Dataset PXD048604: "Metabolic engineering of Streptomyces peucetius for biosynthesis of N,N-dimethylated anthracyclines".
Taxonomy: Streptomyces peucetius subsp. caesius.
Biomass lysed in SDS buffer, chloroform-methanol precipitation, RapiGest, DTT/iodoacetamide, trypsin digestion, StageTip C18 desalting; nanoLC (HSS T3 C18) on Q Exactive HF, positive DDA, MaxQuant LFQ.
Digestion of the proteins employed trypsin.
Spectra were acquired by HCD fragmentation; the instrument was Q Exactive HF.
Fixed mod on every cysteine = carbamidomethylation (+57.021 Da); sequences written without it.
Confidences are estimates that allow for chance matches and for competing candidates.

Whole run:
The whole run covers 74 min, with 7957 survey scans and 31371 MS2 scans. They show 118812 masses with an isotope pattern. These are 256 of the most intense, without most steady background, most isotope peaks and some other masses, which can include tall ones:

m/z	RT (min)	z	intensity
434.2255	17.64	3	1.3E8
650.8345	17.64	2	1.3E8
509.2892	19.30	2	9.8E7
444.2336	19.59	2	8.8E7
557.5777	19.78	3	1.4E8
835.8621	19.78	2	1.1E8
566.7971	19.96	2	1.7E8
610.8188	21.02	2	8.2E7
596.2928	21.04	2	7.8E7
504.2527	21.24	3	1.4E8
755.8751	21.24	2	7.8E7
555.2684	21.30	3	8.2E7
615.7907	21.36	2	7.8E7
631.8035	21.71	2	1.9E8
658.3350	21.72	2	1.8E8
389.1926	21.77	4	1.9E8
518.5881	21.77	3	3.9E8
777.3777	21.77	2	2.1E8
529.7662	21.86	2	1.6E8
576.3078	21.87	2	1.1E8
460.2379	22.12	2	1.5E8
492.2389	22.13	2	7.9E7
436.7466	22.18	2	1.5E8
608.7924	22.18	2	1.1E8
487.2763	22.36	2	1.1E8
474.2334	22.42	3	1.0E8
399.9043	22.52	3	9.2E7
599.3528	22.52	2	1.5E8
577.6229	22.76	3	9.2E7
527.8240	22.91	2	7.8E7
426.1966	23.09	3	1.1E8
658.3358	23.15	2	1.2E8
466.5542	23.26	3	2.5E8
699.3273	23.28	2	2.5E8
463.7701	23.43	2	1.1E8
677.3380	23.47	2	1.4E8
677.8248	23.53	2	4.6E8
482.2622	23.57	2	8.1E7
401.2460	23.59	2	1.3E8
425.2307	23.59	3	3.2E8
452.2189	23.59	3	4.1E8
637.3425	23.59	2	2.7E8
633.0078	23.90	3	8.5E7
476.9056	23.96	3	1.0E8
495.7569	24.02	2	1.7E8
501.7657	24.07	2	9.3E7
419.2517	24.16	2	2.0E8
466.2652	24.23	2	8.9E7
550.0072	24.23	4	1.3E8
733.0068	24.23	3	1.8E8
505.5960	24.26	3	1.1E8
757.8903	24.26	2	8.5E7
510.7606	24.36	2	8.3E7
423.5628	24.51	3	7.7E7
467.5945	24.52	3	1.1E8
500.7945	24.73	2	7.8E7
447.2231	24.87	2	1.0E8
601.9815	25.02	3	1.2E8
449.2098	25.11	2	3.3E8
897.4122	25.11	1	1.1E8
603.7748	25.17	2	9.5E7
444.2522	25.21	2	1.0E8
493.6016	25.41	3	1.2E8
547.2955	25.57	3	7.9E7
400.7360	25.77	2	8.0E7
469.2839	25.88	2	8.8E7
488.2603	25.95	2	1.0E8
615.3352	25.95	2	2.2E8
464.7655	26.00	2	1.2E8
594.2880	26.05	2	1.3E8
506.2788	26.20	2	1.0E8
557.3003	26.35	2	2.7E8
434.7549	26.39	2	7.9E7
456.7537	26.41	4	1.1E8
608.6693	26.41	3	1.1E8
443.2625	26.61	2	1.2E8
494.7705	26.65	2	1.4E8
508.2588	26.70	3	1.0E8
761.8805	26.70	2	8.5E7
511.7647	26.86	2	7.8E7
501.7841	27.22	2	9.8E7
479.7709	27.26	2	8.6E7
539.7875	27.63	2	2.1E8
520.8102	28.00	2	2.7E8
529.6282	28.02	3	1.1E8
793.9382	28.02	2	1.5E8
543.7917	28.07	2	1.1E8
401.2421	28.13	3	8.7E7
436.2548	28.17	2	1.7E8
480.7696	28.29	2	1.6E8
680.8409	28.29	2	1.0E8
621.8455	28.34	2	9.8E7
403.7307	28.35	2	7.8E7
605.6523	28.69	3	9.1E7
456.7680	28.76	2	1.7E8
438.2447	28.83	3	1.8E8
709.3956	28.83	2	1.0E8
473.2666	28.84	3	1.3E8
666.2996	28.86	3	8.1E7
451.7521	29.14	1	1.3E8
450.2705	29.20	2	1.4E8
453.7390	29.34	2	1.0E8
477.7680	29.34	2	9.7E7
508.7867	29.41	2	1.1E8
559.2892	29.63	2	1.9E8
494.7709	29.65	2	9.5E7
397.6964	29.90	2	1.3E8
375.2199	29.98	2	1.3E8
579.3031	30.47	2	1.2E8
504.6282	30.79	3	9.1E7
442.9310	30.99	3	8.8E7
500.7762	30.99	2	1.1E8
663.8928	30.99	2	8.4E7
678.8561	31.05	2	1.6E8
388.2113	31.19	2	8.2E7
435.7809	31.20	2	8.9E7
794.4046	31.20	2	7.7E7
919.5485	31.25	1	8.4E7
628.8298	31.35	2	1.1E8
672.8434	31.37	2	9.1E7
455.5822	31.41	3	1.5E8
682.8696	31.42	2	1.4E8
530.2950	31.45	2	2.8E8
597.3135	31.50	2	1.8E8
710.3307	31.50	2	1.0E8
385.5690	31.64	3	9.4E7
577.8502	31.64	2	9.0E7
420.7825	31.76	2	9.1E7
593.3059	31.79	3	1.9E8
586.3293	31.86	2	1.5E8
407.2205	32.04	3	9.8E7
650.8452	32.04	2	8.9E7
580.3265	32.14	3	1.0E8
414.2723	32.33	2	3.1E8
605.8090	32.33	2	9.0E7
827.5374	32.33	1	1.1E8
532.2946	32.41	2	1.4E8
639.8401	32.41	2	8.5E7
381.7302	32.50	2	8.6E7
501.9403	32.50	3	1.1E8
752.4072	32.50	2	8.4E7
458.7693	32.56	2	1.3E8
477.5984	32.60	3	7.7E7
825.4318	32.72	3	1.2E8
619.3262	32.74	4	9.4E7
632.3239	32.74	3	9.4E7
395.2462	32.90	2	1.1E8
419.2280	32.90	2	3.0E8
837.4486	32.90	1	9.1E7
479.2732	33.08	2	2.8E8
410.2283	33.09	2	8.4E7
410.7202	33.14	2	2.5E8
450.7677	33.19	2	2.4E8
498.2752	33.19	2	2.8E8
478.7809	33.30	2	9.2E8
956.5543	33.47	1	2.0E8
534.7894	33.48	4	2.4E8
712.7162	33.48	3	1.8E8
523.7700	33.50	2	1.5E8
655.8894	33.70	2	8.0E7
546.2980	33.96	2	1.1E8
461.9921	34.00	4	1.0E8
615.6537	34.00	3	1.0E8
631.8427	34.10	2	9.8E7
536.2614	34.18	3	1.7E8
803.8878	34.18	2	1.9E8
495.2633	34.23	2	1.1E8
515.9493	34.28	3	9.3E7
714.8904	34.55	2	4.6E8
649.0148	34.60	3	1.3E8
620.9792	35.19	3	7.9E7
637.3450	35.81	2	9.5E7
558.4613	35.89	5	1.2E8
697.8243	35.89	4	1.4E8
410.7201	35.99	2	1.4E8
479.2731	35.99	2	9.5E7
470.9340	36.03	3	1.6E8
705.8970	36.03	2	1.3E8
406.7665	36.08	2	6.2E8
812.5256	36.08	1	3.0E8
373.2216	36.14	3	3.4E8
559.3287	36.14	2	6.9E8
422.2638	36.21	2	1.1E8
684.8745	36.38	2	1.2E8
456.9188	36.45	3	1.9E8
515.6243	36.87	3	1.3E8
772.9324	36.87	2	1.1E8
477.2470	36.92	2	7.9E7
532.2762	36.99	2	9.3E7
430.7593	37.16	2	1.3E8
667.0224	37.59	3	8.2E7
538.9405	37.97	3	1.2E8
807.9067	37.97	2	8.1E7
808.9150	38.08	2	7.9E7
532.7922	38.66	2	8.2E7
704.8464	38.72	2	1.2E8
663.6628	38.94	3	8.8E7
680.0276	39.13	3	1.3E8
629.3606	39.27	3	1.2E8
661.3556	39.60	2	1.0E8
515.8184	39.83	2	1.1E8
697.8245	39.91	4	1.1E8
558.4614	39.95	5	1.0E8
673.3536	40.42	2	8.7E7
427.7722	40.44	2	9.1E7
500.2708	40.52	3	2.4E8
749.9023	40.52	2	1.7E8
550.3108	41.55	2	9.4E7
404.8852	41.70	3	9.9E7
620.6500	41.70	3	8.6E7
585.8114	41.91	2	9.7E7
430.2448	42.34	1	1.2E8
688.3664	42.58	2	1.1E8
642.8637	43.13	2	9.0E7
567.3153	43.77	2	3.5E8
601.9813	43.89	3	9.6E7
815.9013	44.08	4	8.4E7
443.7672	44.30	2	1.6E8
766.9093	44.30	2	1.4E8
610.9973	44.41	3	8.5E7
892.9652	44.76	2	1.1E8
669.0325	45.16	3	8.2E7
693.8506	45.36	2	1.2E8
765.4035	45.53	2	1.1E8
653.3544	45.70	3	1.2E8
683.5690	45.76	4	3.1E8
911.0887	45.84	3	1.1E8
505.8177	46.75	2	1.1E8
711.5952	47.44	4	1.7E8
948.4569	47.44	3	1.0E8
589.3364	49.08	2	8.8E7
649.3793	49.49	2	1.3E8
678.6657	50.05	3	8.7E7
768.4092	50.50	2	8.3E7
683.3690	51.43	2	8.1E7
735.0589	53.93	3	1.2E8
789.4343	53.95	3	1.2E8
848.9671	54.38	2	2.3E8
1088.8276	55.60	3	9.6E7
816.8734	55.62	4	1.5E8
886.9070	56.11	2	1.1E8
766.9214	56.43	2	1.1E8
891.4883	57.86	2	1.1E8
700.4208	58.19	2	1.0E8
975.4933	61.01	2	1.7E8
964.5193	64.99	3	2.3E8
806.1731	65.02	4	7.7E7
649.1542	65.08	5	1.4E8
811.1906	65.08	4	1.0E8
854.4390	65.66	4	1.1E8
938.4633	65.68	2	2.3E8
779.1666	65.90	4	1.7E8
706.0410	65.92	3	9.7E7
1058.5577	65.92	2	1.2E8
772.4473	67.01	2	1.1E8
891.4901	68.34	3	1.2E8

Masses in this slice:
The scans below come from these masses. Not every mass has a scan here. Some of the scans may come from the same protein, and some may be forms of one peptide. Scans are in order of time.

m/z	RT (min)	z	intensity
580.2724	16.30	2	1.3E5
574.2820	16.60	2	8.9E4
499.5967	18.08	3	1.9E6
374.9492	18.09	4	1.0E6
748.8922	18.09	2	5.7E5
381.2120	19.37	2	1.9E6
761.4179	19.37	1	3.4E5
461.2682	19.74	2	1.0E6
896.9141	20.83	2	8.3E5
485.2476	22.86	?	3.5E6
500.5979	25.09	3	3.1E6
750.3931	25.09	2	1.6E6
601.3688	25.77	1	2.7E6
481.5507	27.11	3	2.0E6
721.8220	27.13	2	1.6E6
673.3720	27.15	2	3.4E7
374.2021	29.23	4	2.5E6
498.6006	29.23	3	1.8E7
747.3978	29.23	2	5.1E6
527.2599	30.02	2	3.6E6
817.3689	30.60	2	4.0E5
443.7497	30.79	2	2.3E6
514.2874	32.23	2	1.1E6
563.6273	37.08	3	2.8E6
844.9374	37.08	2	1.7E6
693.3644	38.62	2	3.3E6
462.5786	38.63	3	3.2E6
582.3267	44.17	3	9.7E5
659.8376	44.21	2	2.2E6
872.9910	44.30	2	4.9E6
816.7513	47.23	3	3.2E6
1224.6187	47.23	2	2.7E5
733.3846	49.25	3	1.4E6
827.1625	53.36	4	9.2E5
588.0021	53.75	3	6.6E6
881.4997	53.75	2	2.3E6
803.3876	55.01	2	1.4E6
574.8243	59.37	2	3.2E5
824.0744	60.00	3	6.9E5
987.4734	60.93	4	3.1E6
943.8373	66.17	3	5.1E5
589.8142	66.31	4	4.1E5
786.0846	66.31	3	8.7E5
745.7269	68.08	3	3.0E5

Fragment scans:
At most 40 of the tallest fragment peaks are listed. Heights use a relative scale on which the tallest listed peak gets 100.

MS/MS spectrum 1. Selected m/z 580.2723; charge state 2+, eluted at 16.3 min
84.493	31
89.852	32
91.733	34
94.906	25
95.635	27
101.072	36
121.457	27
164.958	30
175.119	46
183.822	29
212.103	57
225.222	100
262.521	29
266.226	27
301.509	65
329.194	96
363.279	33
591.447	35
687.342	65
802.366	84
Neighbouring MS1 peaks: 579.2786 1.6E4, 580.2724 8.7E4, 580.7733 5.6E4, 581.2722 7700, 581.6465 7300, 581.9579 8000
Leading candidate: GTAQDTAADGPR (prob. 0.90)
Explained peaks: 175.119 -> y1, 329.194 -> y3, 687.342 -> y7, 802.366 -> y8, 212.103 -> b3-H2O, 101.072 -> Q immonium

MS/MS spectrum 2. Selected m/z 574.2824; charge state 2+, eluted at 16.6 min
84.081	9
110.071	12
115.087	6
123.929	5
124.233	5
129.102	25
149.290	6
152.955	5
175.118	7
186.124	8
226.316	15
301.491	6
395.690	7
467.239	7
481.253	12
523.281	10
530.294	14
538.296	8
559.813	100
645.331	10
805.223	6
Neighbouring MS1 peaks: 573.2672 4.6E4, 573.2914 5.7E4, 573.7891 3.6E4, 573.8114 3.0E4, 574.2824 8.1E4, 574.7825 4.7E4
Leading candidate: not identified

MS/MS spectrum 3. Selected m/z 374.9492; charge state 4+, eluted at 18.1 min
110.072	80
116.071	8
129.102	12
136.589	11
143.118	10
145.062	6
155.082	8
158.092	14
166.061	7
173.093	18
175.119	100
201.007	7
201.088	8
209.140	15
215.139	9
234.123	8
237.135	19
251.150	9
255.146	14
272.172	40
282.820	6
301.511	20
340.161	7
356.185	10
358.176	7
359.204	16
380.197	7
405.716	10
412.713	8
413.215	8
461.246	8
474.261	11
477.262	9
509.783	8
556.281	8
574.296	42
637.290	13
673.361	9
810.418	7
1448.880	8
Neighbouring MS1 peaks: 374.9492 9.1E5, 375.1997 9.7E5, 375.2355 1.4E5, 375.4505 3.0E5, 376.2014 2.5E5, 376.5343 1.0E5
Leading candidate: AELHVHHVGSASPR (prob. 0.99)
Explained peaks: 175.119 -> y1, 272.172 -> y2, 136.589 -> y2++, 359.204 -> y3, 574.296 -> y6, 673.361 -> y7, 810.418 -> y8, 405.716 -> y8++, 201.088 -> b2, 412.713 -> b7++, 380.197 -> b11+++, 158.092 -> y1-NH3, 255.146 -> y2-NH3, 413.215 -> y4-NH3, 556.281 -> y6-H2O, 173.093 -> a2, 145.062 -> int(GS), 209.140 -> int(HV-CO), 237.135 -> int(HV), 251.150 -> int(LH), 110.072 -> H immonium

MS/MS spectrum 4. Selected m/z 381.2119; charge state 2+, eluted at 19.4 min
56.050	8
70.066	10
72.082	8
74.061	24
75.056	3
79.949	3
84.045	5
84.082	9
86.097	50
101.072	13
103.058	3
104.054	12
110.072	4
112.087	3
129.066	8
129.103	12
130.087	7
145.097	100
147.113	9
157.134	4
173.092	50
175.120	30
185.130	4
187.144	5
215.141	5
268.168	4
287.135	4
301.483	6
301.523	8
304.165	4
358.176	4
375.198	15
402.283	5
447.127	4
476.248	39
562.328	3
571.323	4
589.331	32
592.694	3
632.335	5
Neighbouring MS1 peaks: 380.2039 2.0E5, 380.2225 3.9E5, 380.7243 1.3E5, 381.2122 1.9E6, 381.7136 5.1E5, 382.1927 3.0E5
Leading candidate: TALTAER (prob. 0.99)
Explained peaks: 175.120 -> y1, 304.165 -> y2, 375.198 -> y3, 476.248 -> y4, 589.331 -> y5, 173.092 -> b2, 287.135 -> y2-NH3, 358.176 -> y3-NH3, 571.323 -> y5-H2O, 268.168 -> b3-H2O, 74.061 -> a1, 145.097 -> a2, 157.134 -> int(AL-CO), 185.130 -> int(AL), 187.144 -> int(LT-CO), 215.141 -> int(LT), 84.045 -> E-H2O immonium, 86.097 -> L/I immonium, 112.087 -> R-NH3 immonium

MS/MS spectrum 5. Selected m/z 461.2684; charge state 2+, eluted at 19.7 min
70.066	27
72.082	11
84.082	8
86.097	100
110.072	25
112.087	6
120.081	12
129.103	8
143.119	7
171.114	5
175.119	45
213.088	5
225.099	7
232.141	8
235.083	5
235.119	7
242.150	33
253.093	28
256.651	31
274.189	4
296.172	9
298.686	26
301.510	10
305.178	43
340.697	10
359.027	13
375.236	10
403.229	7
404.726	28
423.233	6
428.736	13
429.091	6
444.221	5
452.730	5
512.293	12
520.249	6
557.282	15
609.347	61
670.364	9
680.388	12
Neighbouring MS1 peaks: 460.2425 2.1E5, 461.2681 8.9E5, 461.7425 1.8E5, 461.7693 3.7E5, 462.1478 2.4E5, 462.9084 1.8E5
Leading candidate: AGIAPHTVR (prob. 0.99)
Explained peaks: 175.119 -> y1, 274.189 -> y2, 375.236 -> y3, 512.293 -> y4, 256.651 -> y4++, 609.347 -> y5, 305.178 -> y5++, 680.388 -> y6, 340.697 -> y6++, 242.150 -> b3, 296.172 -> y5-H2O++, 143.119 -> int(GI-CO), 171.114 -> int(GI), 235.119 -> int(PH), 70.066 -> P immonium, 72.082 -> V immonium, 86.097 -> L/I immonium, 110.072 -> H immonium, 112.087 -> R-NH3 immonium

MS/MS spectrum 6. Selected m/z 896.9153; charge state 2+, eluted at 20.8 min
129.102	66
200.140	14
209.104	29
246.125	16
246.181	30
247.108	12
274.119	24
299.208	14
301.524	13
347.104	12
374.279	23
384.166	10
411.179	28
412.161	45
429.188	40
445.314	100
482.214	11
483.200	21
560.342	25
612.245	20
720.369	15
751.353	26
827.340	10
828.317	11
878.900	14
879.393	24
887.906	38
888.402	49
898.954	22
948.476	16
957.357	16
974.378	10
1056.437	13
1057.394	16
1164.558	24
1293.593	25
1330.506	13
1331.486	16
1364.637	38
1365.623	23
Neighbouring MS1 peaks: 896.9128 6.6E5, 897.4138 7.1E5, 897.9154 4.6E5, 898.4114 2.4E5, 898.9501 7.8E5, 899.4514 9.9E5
Leading candidate: no confident match

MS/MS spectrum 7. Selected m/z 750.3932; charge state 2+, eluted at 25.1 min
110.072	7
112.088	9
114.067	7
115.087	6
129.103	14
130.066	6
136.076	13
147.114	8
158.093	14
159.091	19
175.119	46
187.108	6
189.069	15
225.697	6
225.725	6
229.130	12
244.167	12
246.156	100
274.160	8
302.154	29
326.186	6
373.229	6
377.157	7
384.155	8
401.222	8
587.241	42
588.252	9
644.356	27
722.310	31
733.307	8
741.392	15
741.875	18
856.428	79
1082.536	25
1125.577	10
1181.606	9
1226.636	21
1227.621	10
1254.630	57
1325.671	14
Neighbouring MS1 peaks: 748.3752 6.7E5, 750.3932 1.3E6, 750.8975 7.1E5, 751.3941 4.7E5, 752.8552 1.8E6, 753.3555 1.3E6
Leading candidate: MGIVSRPAGGGAAEAR (prob. 0.90)
Explained peaks: 175.119 -> y1, 246.156 -> y2, 856.428 -> y10, 189.069 -> b2, 302.154 -> b3, 401.222 -> b4, 644.356 -> b6, 1125.577 -> b13, 1254.630 -> b14, 1325.671 -> b15, 158.093 -> y1-NH3, 229.130 -> y2-NH3, 1082.536 -> y12-NH3, 1181.606 -> y13-NH3, 274.160 -> a3, 373.229 -> a4, 1226.636 -> a14, 741.392 -> prec-H2O++, 741.875 -> prec-NH3++, 187.108 -> int(VS), 112.088 -> R-NH3 immonium

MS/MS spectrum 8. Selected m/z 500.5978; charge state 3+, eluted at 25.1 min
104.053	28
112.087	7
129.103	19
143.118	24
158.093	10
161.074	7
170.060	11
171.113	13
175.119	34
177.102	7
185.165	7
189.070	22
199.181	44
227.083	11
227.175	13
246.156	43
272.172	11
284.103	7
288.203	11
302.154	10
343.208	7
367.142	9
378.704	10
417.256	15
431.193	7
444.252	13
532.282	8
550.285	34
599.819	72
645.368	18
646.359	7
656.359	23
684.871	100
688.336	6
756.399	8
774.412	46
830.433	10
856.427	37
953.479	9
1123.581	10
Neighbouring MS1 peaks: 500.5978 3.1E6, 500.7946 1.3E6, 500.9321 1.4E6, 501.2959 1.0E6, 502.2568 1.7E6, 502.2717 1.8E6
Same neutral mass as scan 7, at another charge and at about the same time. Recurring here: that scan's b2, b3, y1, y2 and y10.
Leading candidate: MGIVSRPAGGGAAEAR (prob. 0.99)
Explained peaks: 175.119 -> y1, 246.156 -> y2, 688.336 -> y8, 856.427 -> y10, 550.285 -> y12++, 599.819 -> y13++, 656.359 -> y14++, 684.871 -> y15++, 189.070 -> b2, 302.154 -> b3, 158.093 -> y1-NH3, 161.074 -> a2, 143.118 -> int(GI-CO), 171.113 -> int(GI), 343.208 -> int(VSR), 104.053 -> M immonium, 112.087 -> R-NH3 immonium

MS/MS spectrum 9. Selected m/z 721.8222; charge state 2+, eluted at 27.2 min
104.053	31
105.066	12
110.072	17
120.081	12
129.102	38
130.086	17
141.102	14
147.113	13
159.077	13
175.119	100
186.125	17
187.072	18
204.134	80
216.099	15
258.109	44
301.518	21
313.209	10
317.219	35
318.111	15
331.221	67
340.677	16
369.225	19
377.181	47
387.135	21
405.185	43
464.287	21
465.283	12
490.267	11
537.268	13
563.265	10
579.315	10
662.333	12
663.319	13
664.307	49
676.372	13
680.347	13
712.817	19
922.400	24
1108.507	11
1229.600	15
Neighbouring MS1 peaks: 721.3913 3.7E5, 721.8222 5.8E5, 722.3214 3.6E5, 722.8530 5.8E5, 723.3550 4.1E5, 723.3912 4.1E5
Leading candidate: DAMSVGSDYADRR (prob. 0.99)
Explained peaks: 175.119 -> y1, 331.221 -> y2, 680.347 -> y5, 563.265 -> y10++, 664.307 -> y12++, 187.072 -> b2, 318.111 -> b3, 313.209 -> y2-H2O, 662.333 -> y5-H2O, 663.319 -> y5-NH3, 922.400 -> y8-NH3, 1108.507 -> y10-NH3, 387.135 -> b4-H2O, 159.077 -> a2, 712.817 -> prec-H2O++, 104.053 -> M immonium

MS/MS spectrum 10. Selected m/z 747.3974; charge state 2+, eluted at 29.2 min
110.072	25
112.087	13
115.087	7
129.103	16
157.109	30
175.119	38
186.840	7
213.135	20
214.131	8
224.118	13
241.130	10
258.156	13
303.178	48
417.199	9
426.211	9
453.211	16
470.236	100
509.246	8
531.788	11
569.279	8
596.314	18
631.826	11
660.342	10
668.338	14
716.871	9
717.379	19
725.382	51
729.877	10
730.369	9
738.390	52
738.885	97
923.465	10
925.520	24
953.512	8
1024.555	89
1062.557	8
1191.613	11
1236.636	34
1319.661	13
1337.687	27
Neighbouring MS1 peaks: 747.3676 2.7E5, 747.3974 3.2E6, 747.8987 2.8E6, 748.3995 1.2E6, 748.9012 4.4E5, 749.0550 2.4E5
Leading candidate: RTPDATALVHEAGR (prob. 0.99)
Explained peaks: 175.119 -> y1, 303.178 -> y3, 569.279 -> y5, 668.338 -> y6, 953.512 -> y9, 1024.555 -> y10, 1236.636 -> y12, 1337.687 -> y13, 258.156 -> b2, 470.236 -> b4, 925.520 -> b9, 1062.557 -> b10, 531.788 -> b10++, 1191.613 -> b11, 596.314 -> b11++, 631.826 -> b12++, 1319.661 -> b13, 660.342 -> b13++, 157.109 -> y1-H2O, 214.131 -> y2-H2O, 241.130 -> b2-NH3, 453.211 -> b4-NH3, 738.390 -> prec-H2O++, 738.885 -> prec-NH3++, 110.072 -> H immonium, 112.087 -> R-NH3 immonium

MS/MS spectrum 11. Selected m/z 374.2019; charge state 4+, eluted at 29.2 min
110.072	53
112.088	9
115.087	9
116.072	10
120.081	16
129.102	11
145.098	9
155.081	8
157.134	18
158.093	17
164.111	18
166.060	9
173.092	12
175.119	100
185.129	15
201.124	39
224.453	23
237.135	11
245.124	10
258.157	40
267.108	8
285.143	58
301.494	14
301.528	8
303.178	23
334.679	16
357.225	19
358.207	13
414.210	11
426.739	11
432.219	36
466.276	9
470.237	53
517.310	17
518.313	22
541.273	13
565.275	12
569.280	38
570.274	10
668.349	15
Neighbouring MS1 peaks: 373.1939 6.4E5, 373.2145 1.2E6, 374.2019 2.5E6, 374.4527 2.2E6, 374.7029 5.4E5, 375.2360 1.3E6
The same neutral mass as scan 10, at another charge and at about the same time. The peaks in common include scan 10's b2, b4, y1, y3, y5 and y6.
Leading candidate: RTPDATALVHEAGR (prob. 0.99)
Explained peaks: 175.119 -> y1, 303.178 -> y3, 432.219 -> y4, 569.280 -> y5, 285.143 -> y5++, 668.349 -> y6, 334.679 -> y6++, 426.739 -> y8++, 258.157 -> b2, 470.237 -> b4, 541.273 -> b5, 158.093 -> y1-NH3, 414.210 -> y4-H2O, 145.098 -> int(AT-CO), 155.081 -> int(AT-H2O), 157.134 -> int(AL-CO), 173.092 -> int(AT), 185.129 -> int(AL), 237.135 -> int(VH), 267.108 -> int(HE), 110.072 -> H immonium, 112.088 -> R-NH3 immonium

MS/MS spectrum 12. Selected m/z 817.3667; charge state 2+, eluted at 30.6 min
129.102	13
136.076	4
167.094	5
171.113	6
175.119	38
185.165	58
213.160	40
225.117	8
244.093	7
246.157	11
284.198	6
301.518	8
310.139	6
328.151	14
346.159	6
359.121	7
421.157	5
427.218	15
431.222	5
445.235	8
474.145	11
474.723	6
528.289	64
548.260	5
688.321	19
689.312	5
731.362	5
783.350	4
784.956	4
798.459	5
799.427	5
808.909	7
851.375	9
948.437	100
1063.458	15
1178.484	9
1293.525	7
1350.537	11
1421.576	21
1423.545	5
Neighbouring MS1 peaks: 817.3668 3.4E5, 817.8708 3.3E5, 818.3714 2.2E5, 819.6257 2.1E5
Leading candidate: LVAGDDDPYCPGGAAR (prob. 0.99)
Explained peaks: 175.119 -> y1, 246.157 -> y2, 528.289 -> y6, 688.321 -> y7, 851.375 -> y8, 948.437 -> y9, 474.723 -> y9++, 1063.458 -> y10, 1178.484 -> y11, 1293.525 -> y12, 1350.537 -> y13, 1421.576 -> y14, 213.160 -> b2, 284.198 -> b3, 783.350 -> b8, 185.165 -> a2, 171.113 -> int(VA), 244.093 -> int(AGD), 359.121 -> int(AGDD), 421.157 -> int(PYC), 136.076 -> Y immonium

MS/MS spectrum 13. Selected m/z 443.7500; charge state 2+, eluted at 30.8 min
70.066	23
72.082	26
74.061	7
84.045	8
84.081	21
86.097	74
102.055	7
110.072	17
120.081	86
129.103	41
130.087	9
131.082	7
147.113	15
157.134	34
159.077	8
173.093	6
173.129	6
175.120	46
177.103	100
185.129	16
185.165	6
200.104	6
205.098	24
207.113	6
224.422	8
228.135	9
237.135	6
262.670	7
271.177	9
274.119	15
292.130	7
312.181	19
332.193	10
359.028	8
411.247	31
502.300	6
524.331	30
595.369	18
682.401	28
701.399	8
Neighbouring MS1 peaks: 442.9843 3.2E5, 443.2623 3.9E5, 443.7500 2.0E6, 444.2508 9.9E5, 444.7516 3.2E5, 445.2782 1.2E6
Leading candidate: GFSALVHR (prob. 0.99)
Explained peaks: 175.120 -> y1, 312.181 -> y2, 411.247 -> y3, 524.331 -> y4, 262.670 -> y4++, 595.369 -> y5, 682.401 -> y6, 205.098 -> b2, 292.130 -> b3, 274.119 -> b3-H2O, 177.103 -> a2, 131.082 -> int(SA-CO), 157.134 -> int(AL-CO), 159.077 -> int(SA), 185.129 -> int(AL), 237.135 -> int(VH), 72.082 -> V immonium, 86.097 -> L/I immonium, 110.072 -> H immonium, 120.081 -> F immonium

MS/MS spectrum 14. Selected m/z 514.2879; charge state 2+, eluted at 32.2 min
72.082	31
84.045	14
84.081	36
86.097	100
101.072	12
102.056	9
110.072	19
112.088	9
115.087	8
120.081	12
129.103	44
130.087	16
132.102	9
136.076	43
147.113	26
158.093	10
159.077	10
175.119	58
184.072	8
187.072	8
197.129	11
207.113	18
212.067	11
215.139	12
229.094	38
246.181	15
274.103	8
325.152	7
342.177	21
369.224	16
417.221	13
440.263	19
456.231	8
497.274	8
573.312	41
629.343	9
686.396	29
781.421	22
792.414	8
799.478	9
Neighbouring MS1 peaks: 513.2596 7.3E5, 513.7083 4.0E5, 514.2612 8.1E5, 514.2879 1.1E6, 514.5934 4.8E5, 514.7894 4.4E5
Leading candidate: NNLLGVGGQR (prob. 0.99)
Explained peaks: 175.119 -> y1, 417.221 -> y4, 573.312 -> y6, 686.396 -> y7, 799.478 -> y8, 229.094 -> b2, 342.177 -> b3, 158.093 -> y1-NH3, 212.067 -> b2-NH3, 325.152 -> b3-NH3, 72.082 -> V immonium, 84.045 -> Q-NH3 immonium, 86.097 -> L/I immonium, 101.072 -> Q immonium, 112.088 -> R-NH3 immonium

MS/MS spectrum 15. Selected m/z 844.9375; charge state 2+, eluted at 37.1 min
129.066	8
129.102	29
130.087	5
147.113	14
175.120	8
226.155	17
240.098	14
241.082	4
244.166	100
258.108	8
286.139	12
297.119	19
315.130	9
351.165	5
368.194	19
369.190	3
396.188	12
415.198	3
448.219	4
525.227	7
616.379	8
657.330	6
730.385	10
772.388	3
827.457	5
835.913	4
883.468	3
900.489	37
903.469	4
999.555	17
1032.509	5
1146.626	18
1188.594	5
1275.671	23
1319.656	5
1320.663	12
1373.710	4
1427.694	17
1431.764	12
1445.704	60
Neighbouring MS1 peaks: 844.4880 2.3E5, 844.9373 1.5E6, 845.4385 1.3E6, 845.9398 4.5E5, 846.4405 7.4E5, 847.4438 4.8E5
Leading candidate: EQGVEFVGINTRDPK (prob. 0.99)
Explained peaks: 147.113 -> y1, 244.166 -> y2, 730.385 -> y6, 900.489 -> y8, 999.555 -> y9, 1146.626 -> y10, 1275.671 -> y11, 1431.764 -> y13, 258.108 -> b2, 315.130 -> b3, 1445.704 -> b13, 129.102 -> y1-H2O, 130.087 -> y1-NH3, 226.155 -> y2-H2O, 883.468 -> y8-NH3, 240.098 -> b2-H2O, 241.082 -> b2-NH3, 297.119 -> b3-H2O, 396.188 -> b4-H2O, 525.227 -> b5-H2O, 657.330 -> b12-NH3++, 1427.694 -> b13-H2O, 286.139 -> int(GVE), 369.190 -> int(RDP)

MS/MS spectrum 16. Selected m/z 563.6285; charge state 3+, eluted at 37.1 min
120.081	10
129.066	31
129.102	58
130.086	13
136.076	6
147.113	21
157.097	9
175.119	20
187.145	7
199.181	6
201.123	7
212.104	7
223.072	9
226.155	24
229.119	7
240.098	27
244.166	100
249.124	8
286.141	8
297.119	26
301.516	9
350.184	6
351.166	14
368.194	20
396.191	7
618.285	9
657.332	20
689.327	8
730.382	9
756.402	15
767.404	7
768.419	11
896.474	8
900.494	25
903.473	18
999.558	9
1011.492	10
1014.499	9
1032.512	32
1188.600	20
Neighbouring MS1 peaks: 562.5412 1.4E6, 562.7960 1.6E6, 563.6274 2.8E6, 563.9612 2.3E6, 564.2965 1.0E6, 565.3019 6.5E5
Same neutral mass as scan 15, at another charge and at about the same time. The peaks in common include that scan's y1, y2, y6, y8 and y9.
Leading candidate: EQGVEFVGINTRDPK (prob. 0.90)
Explained peaks: 147.113 -> y1, 244.166 -> y2, 730.382 -> y6, 900.494 -> y8, 999.558 -> y9, 129.102 -> y1-H2O, 130.086 -> y1-NH3, 226.155 -> y2-H2O, 240.098 -> b2-H2O, 297.119 -> b3-H2O, 396.191 -> b4-H2O, 657.332 -> b12-NH3++, 286.141 -> int(GVE), 120.081 -> F immonium

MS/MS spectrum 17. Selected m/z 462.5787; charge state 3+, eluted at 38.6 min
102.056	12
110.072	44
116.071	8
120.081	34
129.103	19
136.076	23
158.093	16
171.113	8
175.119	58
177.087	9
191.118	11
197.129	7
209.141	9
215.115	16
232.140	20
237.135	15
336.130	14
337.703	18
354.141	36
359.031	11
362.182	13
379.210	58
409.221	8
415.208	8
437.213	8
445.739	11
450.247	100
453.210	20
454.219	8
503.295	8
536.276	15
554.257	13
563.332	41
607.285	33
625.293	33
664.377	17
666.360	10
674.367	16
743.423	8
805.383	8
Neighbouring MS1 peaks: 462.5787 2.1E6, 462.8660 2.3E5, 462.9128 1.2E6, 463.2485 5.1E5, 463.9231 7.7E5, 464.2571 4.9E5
Leading candidate: SEHVTAPTLAFGR (prob. 0.99)
Explained peaks: 175.119 -> y1, 232.140 -> y2, 379.210 -> y3, 450.247 -> y4, 563.332 -> y5, 664.377 -> y6, 354.141 -> b3, 453.210 -> b4, 554.257 -> b5, 625.293 -> b6, 158.093 -> y1-NH3, 215.115 -> y2-NH3, 362.182 -> y3-NH3, 743.423 -> y7-H2O, 336.130 -> b3-H2O, 607.285 -> b6-H2O, 805.383 -> b8-H2O, 209.141 -> int(HV-CO), 237.135 -> int(HV), 409.221 -> int(HVTA), 102.056 -> E immonium, 110.072 -> H immonium, 120.081 -> F immonium

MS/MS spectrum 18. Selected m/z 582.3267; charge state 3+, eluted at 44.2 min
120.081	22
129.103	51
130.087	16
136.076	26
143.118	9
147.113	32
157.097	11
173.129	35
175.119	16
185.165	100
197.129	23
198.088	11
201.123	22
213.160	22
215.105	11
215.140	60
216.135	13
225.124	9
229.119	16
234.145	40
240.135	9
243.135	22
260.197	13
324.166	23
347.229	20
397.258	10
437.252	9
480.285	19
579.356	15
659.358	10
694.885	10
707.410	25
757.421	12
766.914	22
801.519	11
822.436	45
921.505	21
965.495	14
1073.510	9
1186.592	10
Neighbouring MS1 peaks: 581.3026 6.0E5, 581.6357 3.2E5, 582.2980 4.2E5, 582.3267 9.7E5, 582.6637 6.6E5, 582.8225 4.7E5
Leading candidate: VIGSAGSDEKVELLLSK (prob. 0.90)
Explained peaks: 147.113 -> y1, 234.145 -> y2, 347.229 -> y3, 694.885 -> y13++, 766.914 -> y15++, 213.160 -> b2, 129.103 -> y1-H2O, 130.087 -> y1-NH3, 216.135 -> y2-H2O, 185.165 -> a2

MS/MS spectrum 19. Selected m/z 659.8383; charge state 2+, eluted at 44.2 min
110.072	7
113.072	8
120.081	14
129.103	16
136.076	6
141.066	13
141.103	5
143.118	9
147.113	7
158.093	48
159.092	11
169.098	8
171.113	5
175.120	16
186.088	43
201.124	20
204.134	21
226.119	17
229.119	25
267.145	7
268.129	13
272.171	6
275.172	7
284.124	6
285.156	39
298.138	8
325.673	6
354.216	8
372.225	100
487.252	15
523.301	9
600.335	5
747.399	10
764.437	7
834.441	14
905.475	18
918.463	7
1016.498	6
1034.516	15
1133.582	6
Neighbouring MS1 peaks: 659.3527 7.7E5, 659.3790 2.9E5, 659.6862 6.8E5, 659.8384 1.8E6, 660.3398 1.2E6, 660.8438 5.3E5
Leading candidate: NAVEASFLDPAGK (prob. 0.99)
Explained peaks: 147.113 -> y1, 204.134 -> y2, 275.172 -> y3, 372.225 -> y4, 487.252 -> y5, 600.335 -> y6, 747.399 -> y7, 834.441 -> y8, 905.475 -> y9, 1034.516 -> y10, 1133.582 -> y11, 186.088 -> b2, 285.156 -> b3, 129.103 -> y1-H2O, 354.216 -> y4-H2O, 1016.498 -> y10-H2O, 267.145 -> b3-H2O, 268.129 -> b3-NH3, 158.093 -> a2, 141.103 -> int(PA-CO), 143.118 -> int(AV-CO), 169.098 -> int(PA), 171.113 -> int(AV), 201.124 -> int(VE-CO), 226.119 -> int(PAG), 229.119 -> int(VE), 284.124 -> int(DPA), 120.081 -> F immonium

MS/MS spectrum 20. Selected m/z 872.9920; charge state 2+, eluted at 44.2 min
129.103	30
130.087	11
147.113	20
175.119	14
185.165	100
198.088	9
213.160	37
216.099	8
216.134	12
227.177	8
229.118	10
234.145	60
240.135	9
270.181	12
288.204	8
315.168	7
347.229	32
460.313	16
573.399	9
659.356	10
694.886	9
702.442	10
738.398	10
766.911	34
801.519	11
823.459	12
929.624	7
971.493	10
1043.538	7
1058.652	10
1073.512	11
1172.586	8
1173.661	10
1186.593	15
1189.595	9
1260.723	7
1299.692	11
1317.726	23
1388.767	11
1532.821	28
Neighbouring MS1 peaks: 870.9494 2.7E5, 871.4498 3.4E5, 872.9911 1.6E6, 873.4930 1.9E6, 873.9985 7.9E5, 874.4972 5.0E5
Same neutral mass as scan 18, at another charge and at about the same time. Shared peaks include that scan's b2, y1, y2, y3, y13++ and y15++.
Leading candidate: VIGSAGSDEKVELLLSK (prob. 0.99)
Explained peaks: 147.113 -> y1, 234.145 -> y2, 347.229 -> y3, 460.313 -> y4, 573.399 -> y5, 702.442 -> y6, 801.519 -> y7, 1058.652 -> y9, 1173.661 -> y10, 1260.723 -> y11, 1317.726 -> y12, 1388.767 -> y13, 694.886 -> y13++, 738.398 -> y14++, 1532.821 -> y15, 766.911 -> y15++, 823.459 -> y16++, 213.160 -> b2, 270.181 -> b3, 1043.538 -> b11, 1172.586 -> b12, 129.103 -> y1-H2O, 130.087 -> y1-NH3, 216.134 -> y2-H2O, 185.165 -> a2, 198.088 -> int(GSA-H2O), 216.099 -> int(GSA), 227.177 -> int(LL), 229.118 -> int(VE)

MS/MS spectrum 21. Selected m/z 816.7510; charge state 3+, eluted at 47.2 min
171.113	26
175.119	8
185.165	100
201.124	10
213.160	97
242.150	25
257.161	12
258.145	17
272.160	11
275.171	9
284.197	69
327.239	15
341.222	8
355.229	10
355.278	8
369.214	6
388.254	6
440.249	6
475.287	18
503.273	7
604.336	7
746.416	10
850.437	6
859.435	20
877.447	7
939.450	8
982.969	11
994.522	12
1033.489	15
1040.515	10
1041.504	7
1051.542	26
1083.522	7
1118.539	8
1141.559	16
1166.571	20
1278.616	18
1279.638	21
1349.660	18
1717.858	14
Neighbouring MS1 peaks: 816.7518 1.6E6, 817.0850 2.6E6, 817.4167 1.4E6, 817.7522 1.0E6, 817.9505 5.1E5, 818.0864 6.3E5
Leading candidate: IVAVTSCPTGIAHTYMAAESLQK (prob. 0.99)
Explained peaks: 275.171 -> y2, 388.254 -> y3, 475.287 -> y4, 604.336 -> y5, 877.447 -> y8, 1040.515 -> y9, 1141.559 -> y10, 1278.616 -> y11, 1349.660 -> y12, 1717.858 -> y16, 859.435 -> y16++, 939.450 -> y17++, 982.969 -> y18++, 1033.489 -> y19++, 1118.539 -> y21++, 213.160 -> b2, 284.197 -> b3, 257.161 -> y2-H2O, 258.145 -> y2-NH3, 850.437 -> y16-H2O++, 185.165 -> a2, 171.113 -> int(VA), 201.124 -> int(VT), 242.150 -> int(LQ), 272.160 -> int(AVT), 369.214 -> int(PTGI), 440.249 -> int(PTGIA)

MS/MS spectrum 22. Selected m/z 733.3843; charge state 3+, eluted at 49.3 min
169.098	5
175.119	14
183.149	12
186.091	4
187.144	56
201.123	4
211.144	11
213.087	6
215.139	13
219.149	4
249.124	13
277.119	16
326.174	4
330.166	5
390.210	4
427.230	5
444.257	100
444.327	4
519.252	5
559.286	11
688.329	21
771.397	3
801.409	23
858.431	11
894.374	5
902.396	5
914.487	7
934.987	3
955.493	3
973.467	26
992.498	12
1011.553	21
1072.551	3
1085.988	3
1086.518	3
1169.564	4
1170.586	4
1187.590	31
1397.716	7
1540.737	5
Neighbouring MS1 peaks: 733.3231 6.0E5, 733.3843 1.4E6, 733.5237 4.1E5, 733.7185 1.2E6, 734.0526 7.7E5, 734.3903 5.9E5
Leading candidate: TLDSSARLEVDPLIEDPATR (prob. 0.99)
Explained peaks: 175.119 -> y1, 444.257 -> y4, 559.286 -> y5, 688.329 -> y6, 801.409 -> y7, 914.487 -> y8, 1011.553 -> y9, 934.987 -> y17++, 992.498 -> y18++, 215.139 -> b2, 330.166 -> b3, 1072.551 -> b10, 1187.590 -> b11, 1397.716 -> b13, 427.230 -> y4-NH3, 955.493 -> b9-H2O, 1169.564 -> b11-H2O, 1170.586 -> b11-NH3, 187.144 -> a2, 169.098 -> int(PA), 183.149 -> int(PL-CO), 211.144 -> int(PL), 213.087 -> int(DP), 326.174 -> int(DPL)

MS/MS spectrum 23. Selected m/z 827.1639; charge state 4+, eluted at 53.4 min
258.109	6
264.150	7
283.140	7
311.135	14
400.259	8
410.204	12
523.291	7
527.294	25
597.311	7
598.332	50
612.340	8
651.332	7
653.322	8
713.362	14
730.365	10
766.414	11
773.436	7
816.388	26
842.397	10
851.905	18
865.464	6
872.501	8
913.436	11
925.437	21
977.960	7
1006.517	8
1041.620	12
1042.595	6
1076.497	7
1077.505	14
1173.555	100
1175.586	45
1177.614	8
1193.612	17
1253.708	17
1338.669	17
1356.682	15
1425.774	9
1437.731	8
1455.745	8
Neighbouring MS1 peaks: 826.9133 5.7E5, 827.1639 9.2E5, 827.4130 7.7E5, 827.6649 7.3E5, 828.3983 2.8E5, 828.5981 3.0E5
Leading candidate: EAGAVLLHVSTDYVFAGDGTKPYAEDAPTGPR with an M+1 precursor (prob. 0.90)
Explained peaks: 527.294 -> y5, 264.150 -> y5++, 598.332 -> y6, 713.362 -> y7, 842.397 -> y8, 913.436 -> y9, 1076.497 -> y10, 1173.555 -> y11, 651.332 -> y12++, 730.365 -> y14++, 816.388 -> y16++, 851.905 -> y17++, 925.437 -> y18++, 258.109 -> b3, 1193.612 -> b12, 597.311 -> b12++, 1356.682 -> b13, 1455.745 -> b14, 311.135 -> b4-H2O, 410.204 -> b5-H2O, 523.291 -> b6-H2O, 773.436 -> b8-H2O, 872.501 -> b9-H2O, 1338.669 -> b13-H2O, 1437.731 -> b14-H2O, 1077.505 -> y10 isotope

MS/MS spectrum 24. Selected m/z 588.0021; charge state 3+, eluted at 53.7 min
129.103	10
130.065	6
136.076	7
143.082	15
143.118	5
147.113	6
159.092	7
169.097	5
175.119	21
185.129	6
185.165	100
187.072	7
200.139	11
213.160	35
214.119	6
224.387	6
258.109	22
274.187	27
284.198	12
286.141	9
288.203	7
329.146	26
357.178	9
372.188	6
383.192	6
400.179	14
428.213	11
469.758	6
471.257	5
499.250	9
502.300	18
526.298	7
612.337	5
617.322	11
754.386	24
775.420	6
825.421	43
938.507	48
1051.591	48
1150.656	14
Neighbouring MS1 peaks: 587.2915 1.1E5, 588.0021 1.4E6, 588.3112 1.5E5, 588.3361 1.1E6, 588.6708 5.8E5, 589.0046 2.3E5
Leading candidate: VIAAADAVILAHDVEVR (prob. 0.99)
Explained peaks: 175.119 -> y1, 274.187 -> y2, 502.300 -> y4, 617.322 -> y5, 754.386 -> y6, 825.421 -> y7, 938.507 -> y8, 469.758 -> y8++, 1051.591 -> y9, 526.298 -> y9++, 1150.656 -> y10, 775.420 -> y15++, 213.160 -> b2, 284.198 -> b3, 612.337 -> b7, 185.165 -> a2, 143.082 -> int(AA), 185.129 -> int(IA), 187.072 -> int(AD), 214.119 -> int(AAA), 258.109 -> int(AAD), 286.141 -> int(DAV), 329.146 -> int(AAAD), 357.178 -> int(ADAV)

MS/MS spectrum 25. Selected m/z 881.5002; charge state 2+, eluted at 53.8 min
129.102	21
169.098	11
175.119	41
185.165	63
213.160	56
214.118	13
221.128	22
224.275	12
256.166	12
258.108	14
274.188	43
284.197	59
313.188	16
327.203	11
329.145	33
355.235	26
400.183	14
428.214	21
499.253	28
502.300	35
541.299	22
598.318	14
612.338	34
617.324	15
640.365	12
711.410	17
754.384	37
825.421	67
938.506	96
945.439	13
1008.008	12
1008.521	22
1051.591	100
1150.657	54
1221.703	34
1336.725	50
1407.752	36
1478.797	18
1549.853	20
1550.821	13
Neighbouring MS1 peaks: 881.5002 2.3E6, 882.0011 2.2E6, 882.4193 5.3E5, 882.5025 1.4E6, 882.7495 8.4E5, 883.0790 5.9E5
The same neutral mass as scan 24, in a different charge state and at about the same time. The peaks in common include that scan's y2, y4, y5, y6, y7, y8, y9 and y10.
Leading candidate: VIAAADAVILAHDVEVR (prob. 0.99)
Explained peaks: 175.119 -> y1, 274.188 -> y2, 502.300 -> y4, 617.324 -> y5, 754.384 -> y6, 825.421 -> y7, 938.506 -> y8, 1051.591 -> y9, 1150.657 -> y10, 1221.703 -> y11, 1336.725 -> y12, 1407.752 -> y13, 1478.797 -> y14, 213.160 -> b2, 284.197 -> b3, 355.235 -> b4, 541.299 -> b6, 612.338 -> b7, 711.410 -> b8, 185.165 -> a2, 214.118 -> int(AAA), 256.166 -> int(IAA), 258.108 -> int(AAD), 327.203 -> int(IAAA), 329.145 -> int(AAAD)

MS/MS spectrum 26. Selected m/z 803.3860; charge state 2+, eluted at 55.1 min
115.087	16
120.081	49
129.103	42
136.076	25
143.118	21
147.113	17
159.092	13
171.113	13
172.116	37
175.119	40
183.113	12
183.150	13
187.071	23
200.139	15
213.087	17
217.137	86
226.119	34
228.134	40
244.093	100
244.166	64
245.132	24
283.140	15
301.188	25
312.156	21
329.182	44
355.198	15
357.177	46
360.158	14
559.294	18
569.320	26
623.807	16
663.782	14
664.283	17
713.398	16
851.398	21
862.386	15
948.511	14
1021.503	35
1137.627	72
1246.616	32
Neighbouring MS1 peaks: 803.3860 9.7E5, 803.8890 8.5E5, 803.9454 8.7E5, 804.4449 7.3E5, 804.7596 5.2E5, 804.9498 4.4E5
Leading candidate: MLDPQGLYEWEPK (prob. 0.99)
Explained peaks: 147.113 -> y1, 244.166 -> y2, 559.294 -> y4, 851.398 -> y6, 1021.503 -> y8, 1246.616 -> y10, 623.807 -> y10++, 245.132 -> b2, 360.158 -> b3, 129.103 -> y1-H2O, 355.198 -> y3-H2O, 217.137 -> a2, 283.140 -> int(PQG), 136.076 -> Y immonium, 159.092 -> W immonium
Further peaks fit a co-eluting peptide: DAGLLPDVLHTSLQK (2+, m/z 803.95): 187.071 -> b2, 244.093 -> b3, 357.177 -> b4, 713.398 -> y6, 1137.627 -> y10

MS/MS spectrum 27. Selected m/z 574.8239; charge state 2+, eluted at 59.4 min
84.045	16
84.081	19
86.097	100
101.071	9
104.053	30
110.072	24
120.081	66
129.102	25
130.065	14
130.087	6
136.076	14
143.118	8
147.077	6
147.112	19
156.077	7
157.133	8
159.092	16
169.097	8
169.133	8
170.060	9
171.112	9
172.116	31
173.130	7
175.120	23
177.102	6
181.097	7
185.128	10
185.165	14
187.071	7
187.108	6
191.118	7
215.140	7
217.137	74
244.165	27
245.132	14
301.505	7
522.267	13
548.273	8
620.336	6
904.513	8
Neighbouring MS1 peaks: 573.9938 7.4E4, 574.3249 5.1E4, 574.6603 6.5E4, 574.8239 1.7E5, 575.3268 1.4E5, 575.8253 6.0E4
Leading candidate: MLFADTLLPK (prob. 0.90)
Explained peaks: 147.112 -> y1, 244.165 -> y2, 904.513 -> y8, 245.132 -> b2, 129.102 -> y1-H2O, 130.087 -> y1-NH3, 217.137 -> a2, 187.071 -> int(AD), 215.140 -> int(TL), 84.081 -> K-NH3 immonium, 86.097 -> L/I immonium, 104.053 -> M immonium, 120.081 -> F immonium

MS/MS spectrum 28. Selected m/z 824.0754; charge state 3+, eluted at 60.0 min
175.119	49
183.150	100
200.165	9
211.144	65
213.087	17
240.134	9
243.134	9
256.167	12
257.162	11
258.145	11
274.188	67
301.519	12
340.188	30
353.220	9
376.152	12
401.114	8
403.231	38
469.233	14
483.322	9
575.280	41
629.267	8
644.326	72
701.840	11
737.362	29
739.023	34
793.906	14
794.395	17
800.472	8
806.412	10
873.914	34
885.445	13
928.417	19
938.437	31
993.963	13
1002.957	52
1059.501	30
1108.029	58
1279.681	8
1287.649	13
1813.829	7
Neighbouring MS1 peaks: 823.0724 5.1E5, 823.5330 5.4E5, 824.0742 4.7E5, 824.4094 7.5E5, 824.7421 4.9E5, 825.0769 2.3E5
Leading candidate: AALPLEECLADGWVVRDGDEVR (prob. 0.99)
Explained peaks: 175.119 -> y1, 274.188 -> y2, 403.231 -> y3, 575.280 -> y5, 1287.649 -> y11, 644.326 -> y11++, 701.840 -> y12++, 737.362 -> y13++, 793.906 -> y14++, 873.914 -> y15++, 938.437 -> y16++, 1002.957 -> y17++, 1059.501 -> y18++, 1108.029 -> y19++, 739.023 -> y19+++, 256.167 -> b3, 353.220 -> b4, 257.162 -> y2-NH3, 993.963 -> y17-H2O++, 183.150 -> int(LP-CO), 211.144 -> int(LP), 243.134 -> int(LE), 340.188 -> int(PLE), 469.233 -> int(PLEE)

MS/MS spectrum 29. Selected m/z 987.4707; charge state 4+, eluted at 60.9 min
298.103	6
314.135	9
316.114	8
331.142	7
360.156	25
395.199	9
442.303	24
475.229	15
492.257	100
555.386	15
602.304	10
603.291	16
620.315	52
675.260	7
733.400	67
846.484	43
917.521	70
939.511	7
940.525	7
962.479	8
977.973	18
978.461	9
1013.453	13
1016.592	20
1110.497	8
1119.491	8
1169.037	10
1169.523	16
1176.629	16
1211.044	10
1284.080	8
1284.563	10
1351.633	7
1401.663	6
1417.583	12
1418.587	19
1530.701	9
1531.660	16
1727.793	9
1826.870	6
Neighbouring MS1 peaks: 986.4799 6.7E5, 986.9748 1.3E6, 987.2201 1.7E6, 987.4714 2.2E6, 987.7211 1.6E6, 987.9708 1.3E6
Leading candidate: EGEPFDPTIHEALMHSYAPDVTETTCVAILQPGYR with an M+2 precursor (prob. 0.90)
Explained peaks: 395.199 -> y3, 492.257 -> y4, 620.315 -> y5, 733.400 -> y6, 846.484 -> y7, 917.521 -> y8, 1016.592 -> y9, 1176.629 -> y10, 316.114 -> b3, 675.260 -> b6, 1013.453 -> b18++, 1119.491 -> b20++, 1169.037 -> b21++, 1284.080 -> b23++, 475.229 -> y4-NH3, 603.291 -> y5-NH3, 298.103 -> b3-H2O, 1110.497 -> b20-H2O++, 314.135 -> int(DPT), 331.142 -> int(CVA), 360.156 -> int(PFD)

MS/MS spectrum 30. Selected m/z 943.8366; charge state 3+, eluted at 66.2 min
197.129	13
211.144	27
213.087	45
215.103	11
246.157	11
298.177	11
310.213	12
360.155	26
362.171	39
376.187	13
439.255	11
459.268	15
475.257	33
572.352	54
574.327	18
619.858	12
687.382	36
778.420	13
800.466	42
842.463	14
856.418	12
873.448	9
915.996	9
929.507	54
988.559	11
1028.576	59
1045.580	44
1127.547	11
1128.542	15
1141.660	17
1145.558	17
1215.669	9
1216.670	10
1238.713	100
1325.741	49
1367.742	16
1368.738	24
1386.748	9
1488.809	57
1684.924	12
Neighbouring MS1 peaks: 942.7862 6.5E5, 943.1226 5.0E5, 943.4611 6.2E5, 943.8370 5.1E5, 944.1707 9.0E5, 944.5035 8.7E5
Leading candidate: VDFLVNNAGTNPVYSPIVELDLNVAR (prob. 0.99)
Explained peaks: 246.157 -> y2, 459.268 -> y4, 572.352 -> y5, 687.382 -> y6, 800.466 -> y7, 929.507 -> y8, 1028.576 -> y9, 1141.660 -> y10, 1238.713 -> y11, 619.858 -> y11++, 1325.741 -> y12, 1488.809 -> y13, 1684.924 -> y15, 215.103 -> b2, 362.171 -> b3, 475.257 -> b4, 574.327 -> b5, 873.448 -> b8, 1145.558 -> b11, 856.418 -> b8-NH3, 1127.547 -> b11-H2O, 1128.542 -> b11-NH3, 197.129 -> int(PV), 211.144 -> int(PI), 298.177 -> int(SPI), 310.213 -> int(PIV), 376.187 -> int(DFL), 439.255 -> int(PIVE)

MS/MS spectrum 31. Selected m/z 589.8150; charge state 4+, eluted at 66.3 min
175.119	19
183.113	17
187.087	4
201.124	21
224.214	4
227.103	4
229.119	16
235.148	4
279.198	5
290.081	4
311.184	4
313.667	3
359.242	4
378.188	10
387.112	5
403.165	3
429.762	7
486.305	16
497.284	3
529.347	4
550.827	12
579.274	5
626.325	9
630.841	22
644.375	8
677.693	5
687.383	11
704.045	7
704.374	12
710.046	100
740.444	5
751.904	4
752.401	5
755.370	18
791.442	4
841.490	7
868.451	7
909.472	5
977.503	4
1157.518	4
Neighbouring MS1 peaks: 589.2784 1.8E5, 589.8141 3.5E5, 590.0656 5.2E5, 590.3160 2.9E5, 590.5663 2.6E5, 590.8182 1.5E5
Leading candidate: IDPGRSVEELCELTAELLRR (prob. 0.95)
Explained peaks: 175.119 -> y1, 279.198 -> y4++, 429.762 -> y7++, 486.305 -> y8++, 550.827 -> y9++, 630.841 -> y10++, 687.383 -> y11++, 751.904 -> y12++, 909.472 -> y15++, 677.693 -> y17+++, 710.046 -> y18+++, 229.119 -> b2, 626.325 -> b6, 313.667 -> b6++, 740.444 -> y6-NH3, 841.490 -> y7-NH3, 201.124 -> a2, 290.081 -> int(CE), 311.184 -> int(PGR), 403.165 -> int(ELC), 497.284 -> int(PGRSV), 752.401 -> y12++ isotope

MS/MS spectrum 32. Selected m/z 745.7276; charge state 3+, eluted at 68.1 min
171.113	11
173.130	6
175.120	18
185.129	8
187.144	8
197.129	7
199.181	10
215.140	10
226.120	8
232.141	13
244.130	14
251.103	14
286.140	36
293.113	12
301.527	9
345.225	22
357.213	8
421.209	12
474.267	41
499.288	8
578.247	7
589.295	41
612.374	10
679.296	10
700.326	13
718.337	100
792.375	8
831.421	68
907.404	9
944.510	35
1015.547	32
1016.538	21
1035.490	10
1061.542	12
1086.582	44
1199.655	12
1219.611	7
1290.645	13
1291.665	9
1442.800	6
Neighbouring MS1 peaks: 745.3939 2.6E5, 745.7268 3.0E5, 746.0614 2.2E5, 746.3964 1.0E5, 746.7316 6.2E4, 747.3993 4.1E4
Leading candidate: LGDYETLDKIAALIEDELGR with an M+1 precursor (prob. 0.99)
Explained peaks: 175.120 -> y1, 232.141 -> y2, 345.225 -> y3, 474.267 -> y4, 589.295 -> y5, 718.337 -> y6, 831.421 -> y7, 944.510 -> y8, 1015.547 -> y9, 1086.582 -> y10, 1199.655 -> y11, 1442.800 -> y13, 171.113 -> b2, 286.140 -> b3, 578.247 -> b5, 679.296 -> b6, 792.375 -> b7, 907.404 -> b8, 1035.490 -> b9, 1219.611 -> b11, 1290.645 -> b12, 700.326 -> y6-H2O, 185.129 -> int(IA), 187.144 -> int(TL-CO), 197.129 -> int(TL-H2O), 215.140 -> int(TL), 244.130 -> int(DK), 293.113 -> int(YE), 357.213 -> int(LDK)

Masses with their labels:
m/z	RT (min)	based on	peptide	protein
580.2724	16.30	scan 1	GTAQDTAADGPR	-
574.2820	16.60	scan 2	not assigned	-
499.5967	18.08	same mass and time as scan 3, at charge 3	AELHVHHVGSASPR	Adenosine deaminase (A0ABY6ICG8)
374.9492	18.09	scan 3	AELHVHHVGSASPR	Adenosine deaminase (A0ABY6ICG8)
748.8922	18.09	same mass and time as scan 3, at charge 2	AELHVHHVGSASPR	Adenosine deaminase (A0ABY6ICG8)
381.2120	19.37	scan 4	TALTAER	-
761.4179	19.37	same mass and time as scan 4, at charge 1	TALTAER	-
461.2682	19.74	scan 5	AGIAPHTVR	-
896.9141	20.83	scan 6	not assigned	-
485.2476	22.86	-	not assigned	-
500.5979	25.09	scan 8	MGIVSRPAGGGAAEAR	-
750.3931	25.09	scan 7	MGIVSRPAGGGAAEAR	-
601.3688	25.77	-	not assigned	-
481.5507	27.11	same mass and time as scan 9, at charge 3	DAMSVGSDYADRR	-
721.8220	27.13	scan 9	DAMSVGSDYADRR	-
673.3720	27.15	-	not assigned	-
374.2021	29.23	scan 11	RTPDATALVHEAGR	-
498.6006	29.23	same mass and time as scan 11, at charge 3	RTPDATALVHEAGR	-
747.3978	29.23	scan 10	RTPDATALVHEAGR	-
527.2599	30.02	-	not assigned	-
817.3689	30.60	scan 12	LVAGDDDPYCPGGAAR	-
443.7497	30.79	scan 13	GFSALVHR	-
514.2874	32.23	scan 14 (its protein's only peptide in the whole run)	NNLLGVGGQR	DUF6243 family protein (A0ABY6I4V4) (rests on one peptide)
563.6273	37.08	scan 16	EQGVEFVGINTRDPK	-
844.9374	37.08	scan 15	EQGVEFVGINTRDPK	-
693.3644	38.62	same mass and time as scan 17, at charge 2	SEHVTAPTLAFGR	Fructose-specific PTS transporter subunit EIIC (A0ABY6I069)
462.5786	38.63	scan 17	SEHVTAPTLAFGR	Fructose-specific PTS transporter subunit EIIC (A0ABY6I069)
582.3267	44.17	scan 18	VIGSAGSDEKVELLLSK	-
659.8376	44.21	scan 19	NAVEASFLDPAGK	Adenosine deaminase (A0ABY6ICG8)
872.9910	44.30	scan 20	VIGSAGSDEKVELLLSK	-
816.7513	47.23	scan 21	IVAVTSCPTGIAHTYMAAESLQK	Fructose-specific PTS transporter subunit EIIC (A0ABY6I069)
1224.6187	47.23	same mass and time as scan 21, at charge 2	IVAVTSCPTGIAHTYMAAESLQK	Fructose-specific PTS transporter subunit EIIC (A0ABY6I069)
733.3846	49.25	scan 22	TLDSSARLEVDPLIEDPATR	-
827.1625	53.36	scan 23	EAGAVLLHVSTDYVFAGDGTKPYAEDAPTGPR with an M+1 precursor	-
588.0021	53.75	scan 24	VIAAADAVILAHDVEVR	Fructose-specific PTS transporter subunit EIIC (A0ABY6I069)
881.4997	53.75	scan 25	VIAAADAVILAHDVEVR	Fructose-specific PTS transporter subunit EIIC (A0ABY6I069)
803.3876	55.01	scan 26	MLDPQGLYEWEPK	-
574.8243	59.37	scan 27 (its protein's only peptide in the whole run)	MLFADTLLPK	D-alanyl-D-alanine carboxypeptidase (A0ABY6IHY2) (rests on one peptide)
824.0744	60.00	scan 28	AALPLEECLADGWVVRDGDEVR	-
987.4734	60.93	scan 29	EGEPFDPTIHEALMHSYAPDVTETTCVAILQPGYR with an M+2 precursor	grpE
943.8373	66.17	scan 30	VDFLVNNAGTNPVYSPIVELDLNVAR	-
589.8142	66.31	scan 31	IDPGRSVEELCELTAELLRR	-
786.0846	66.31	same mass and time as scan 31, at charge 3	IDPGRSVEELCELTAELLRR	-
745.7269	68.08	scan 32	LGDYETLDKIAALIEDELGR with an M+1 precursor	-

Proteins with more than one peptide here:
- Scans 3 and 19: 2 peptides of Adenosine deaminase (OGH68_26735, A0ABY6ICG8). These scans cover residues 14-27 and 312-324 of its 341 residues.
- Scans 17, 21, 24 and 25: 3 peptides of Fructose-specific PTS transporter subunit EIIC (OGH68_01945, A0ABY6I069). These scans cover residues 68-80, 179-201 and 227-243 of its 669 residues.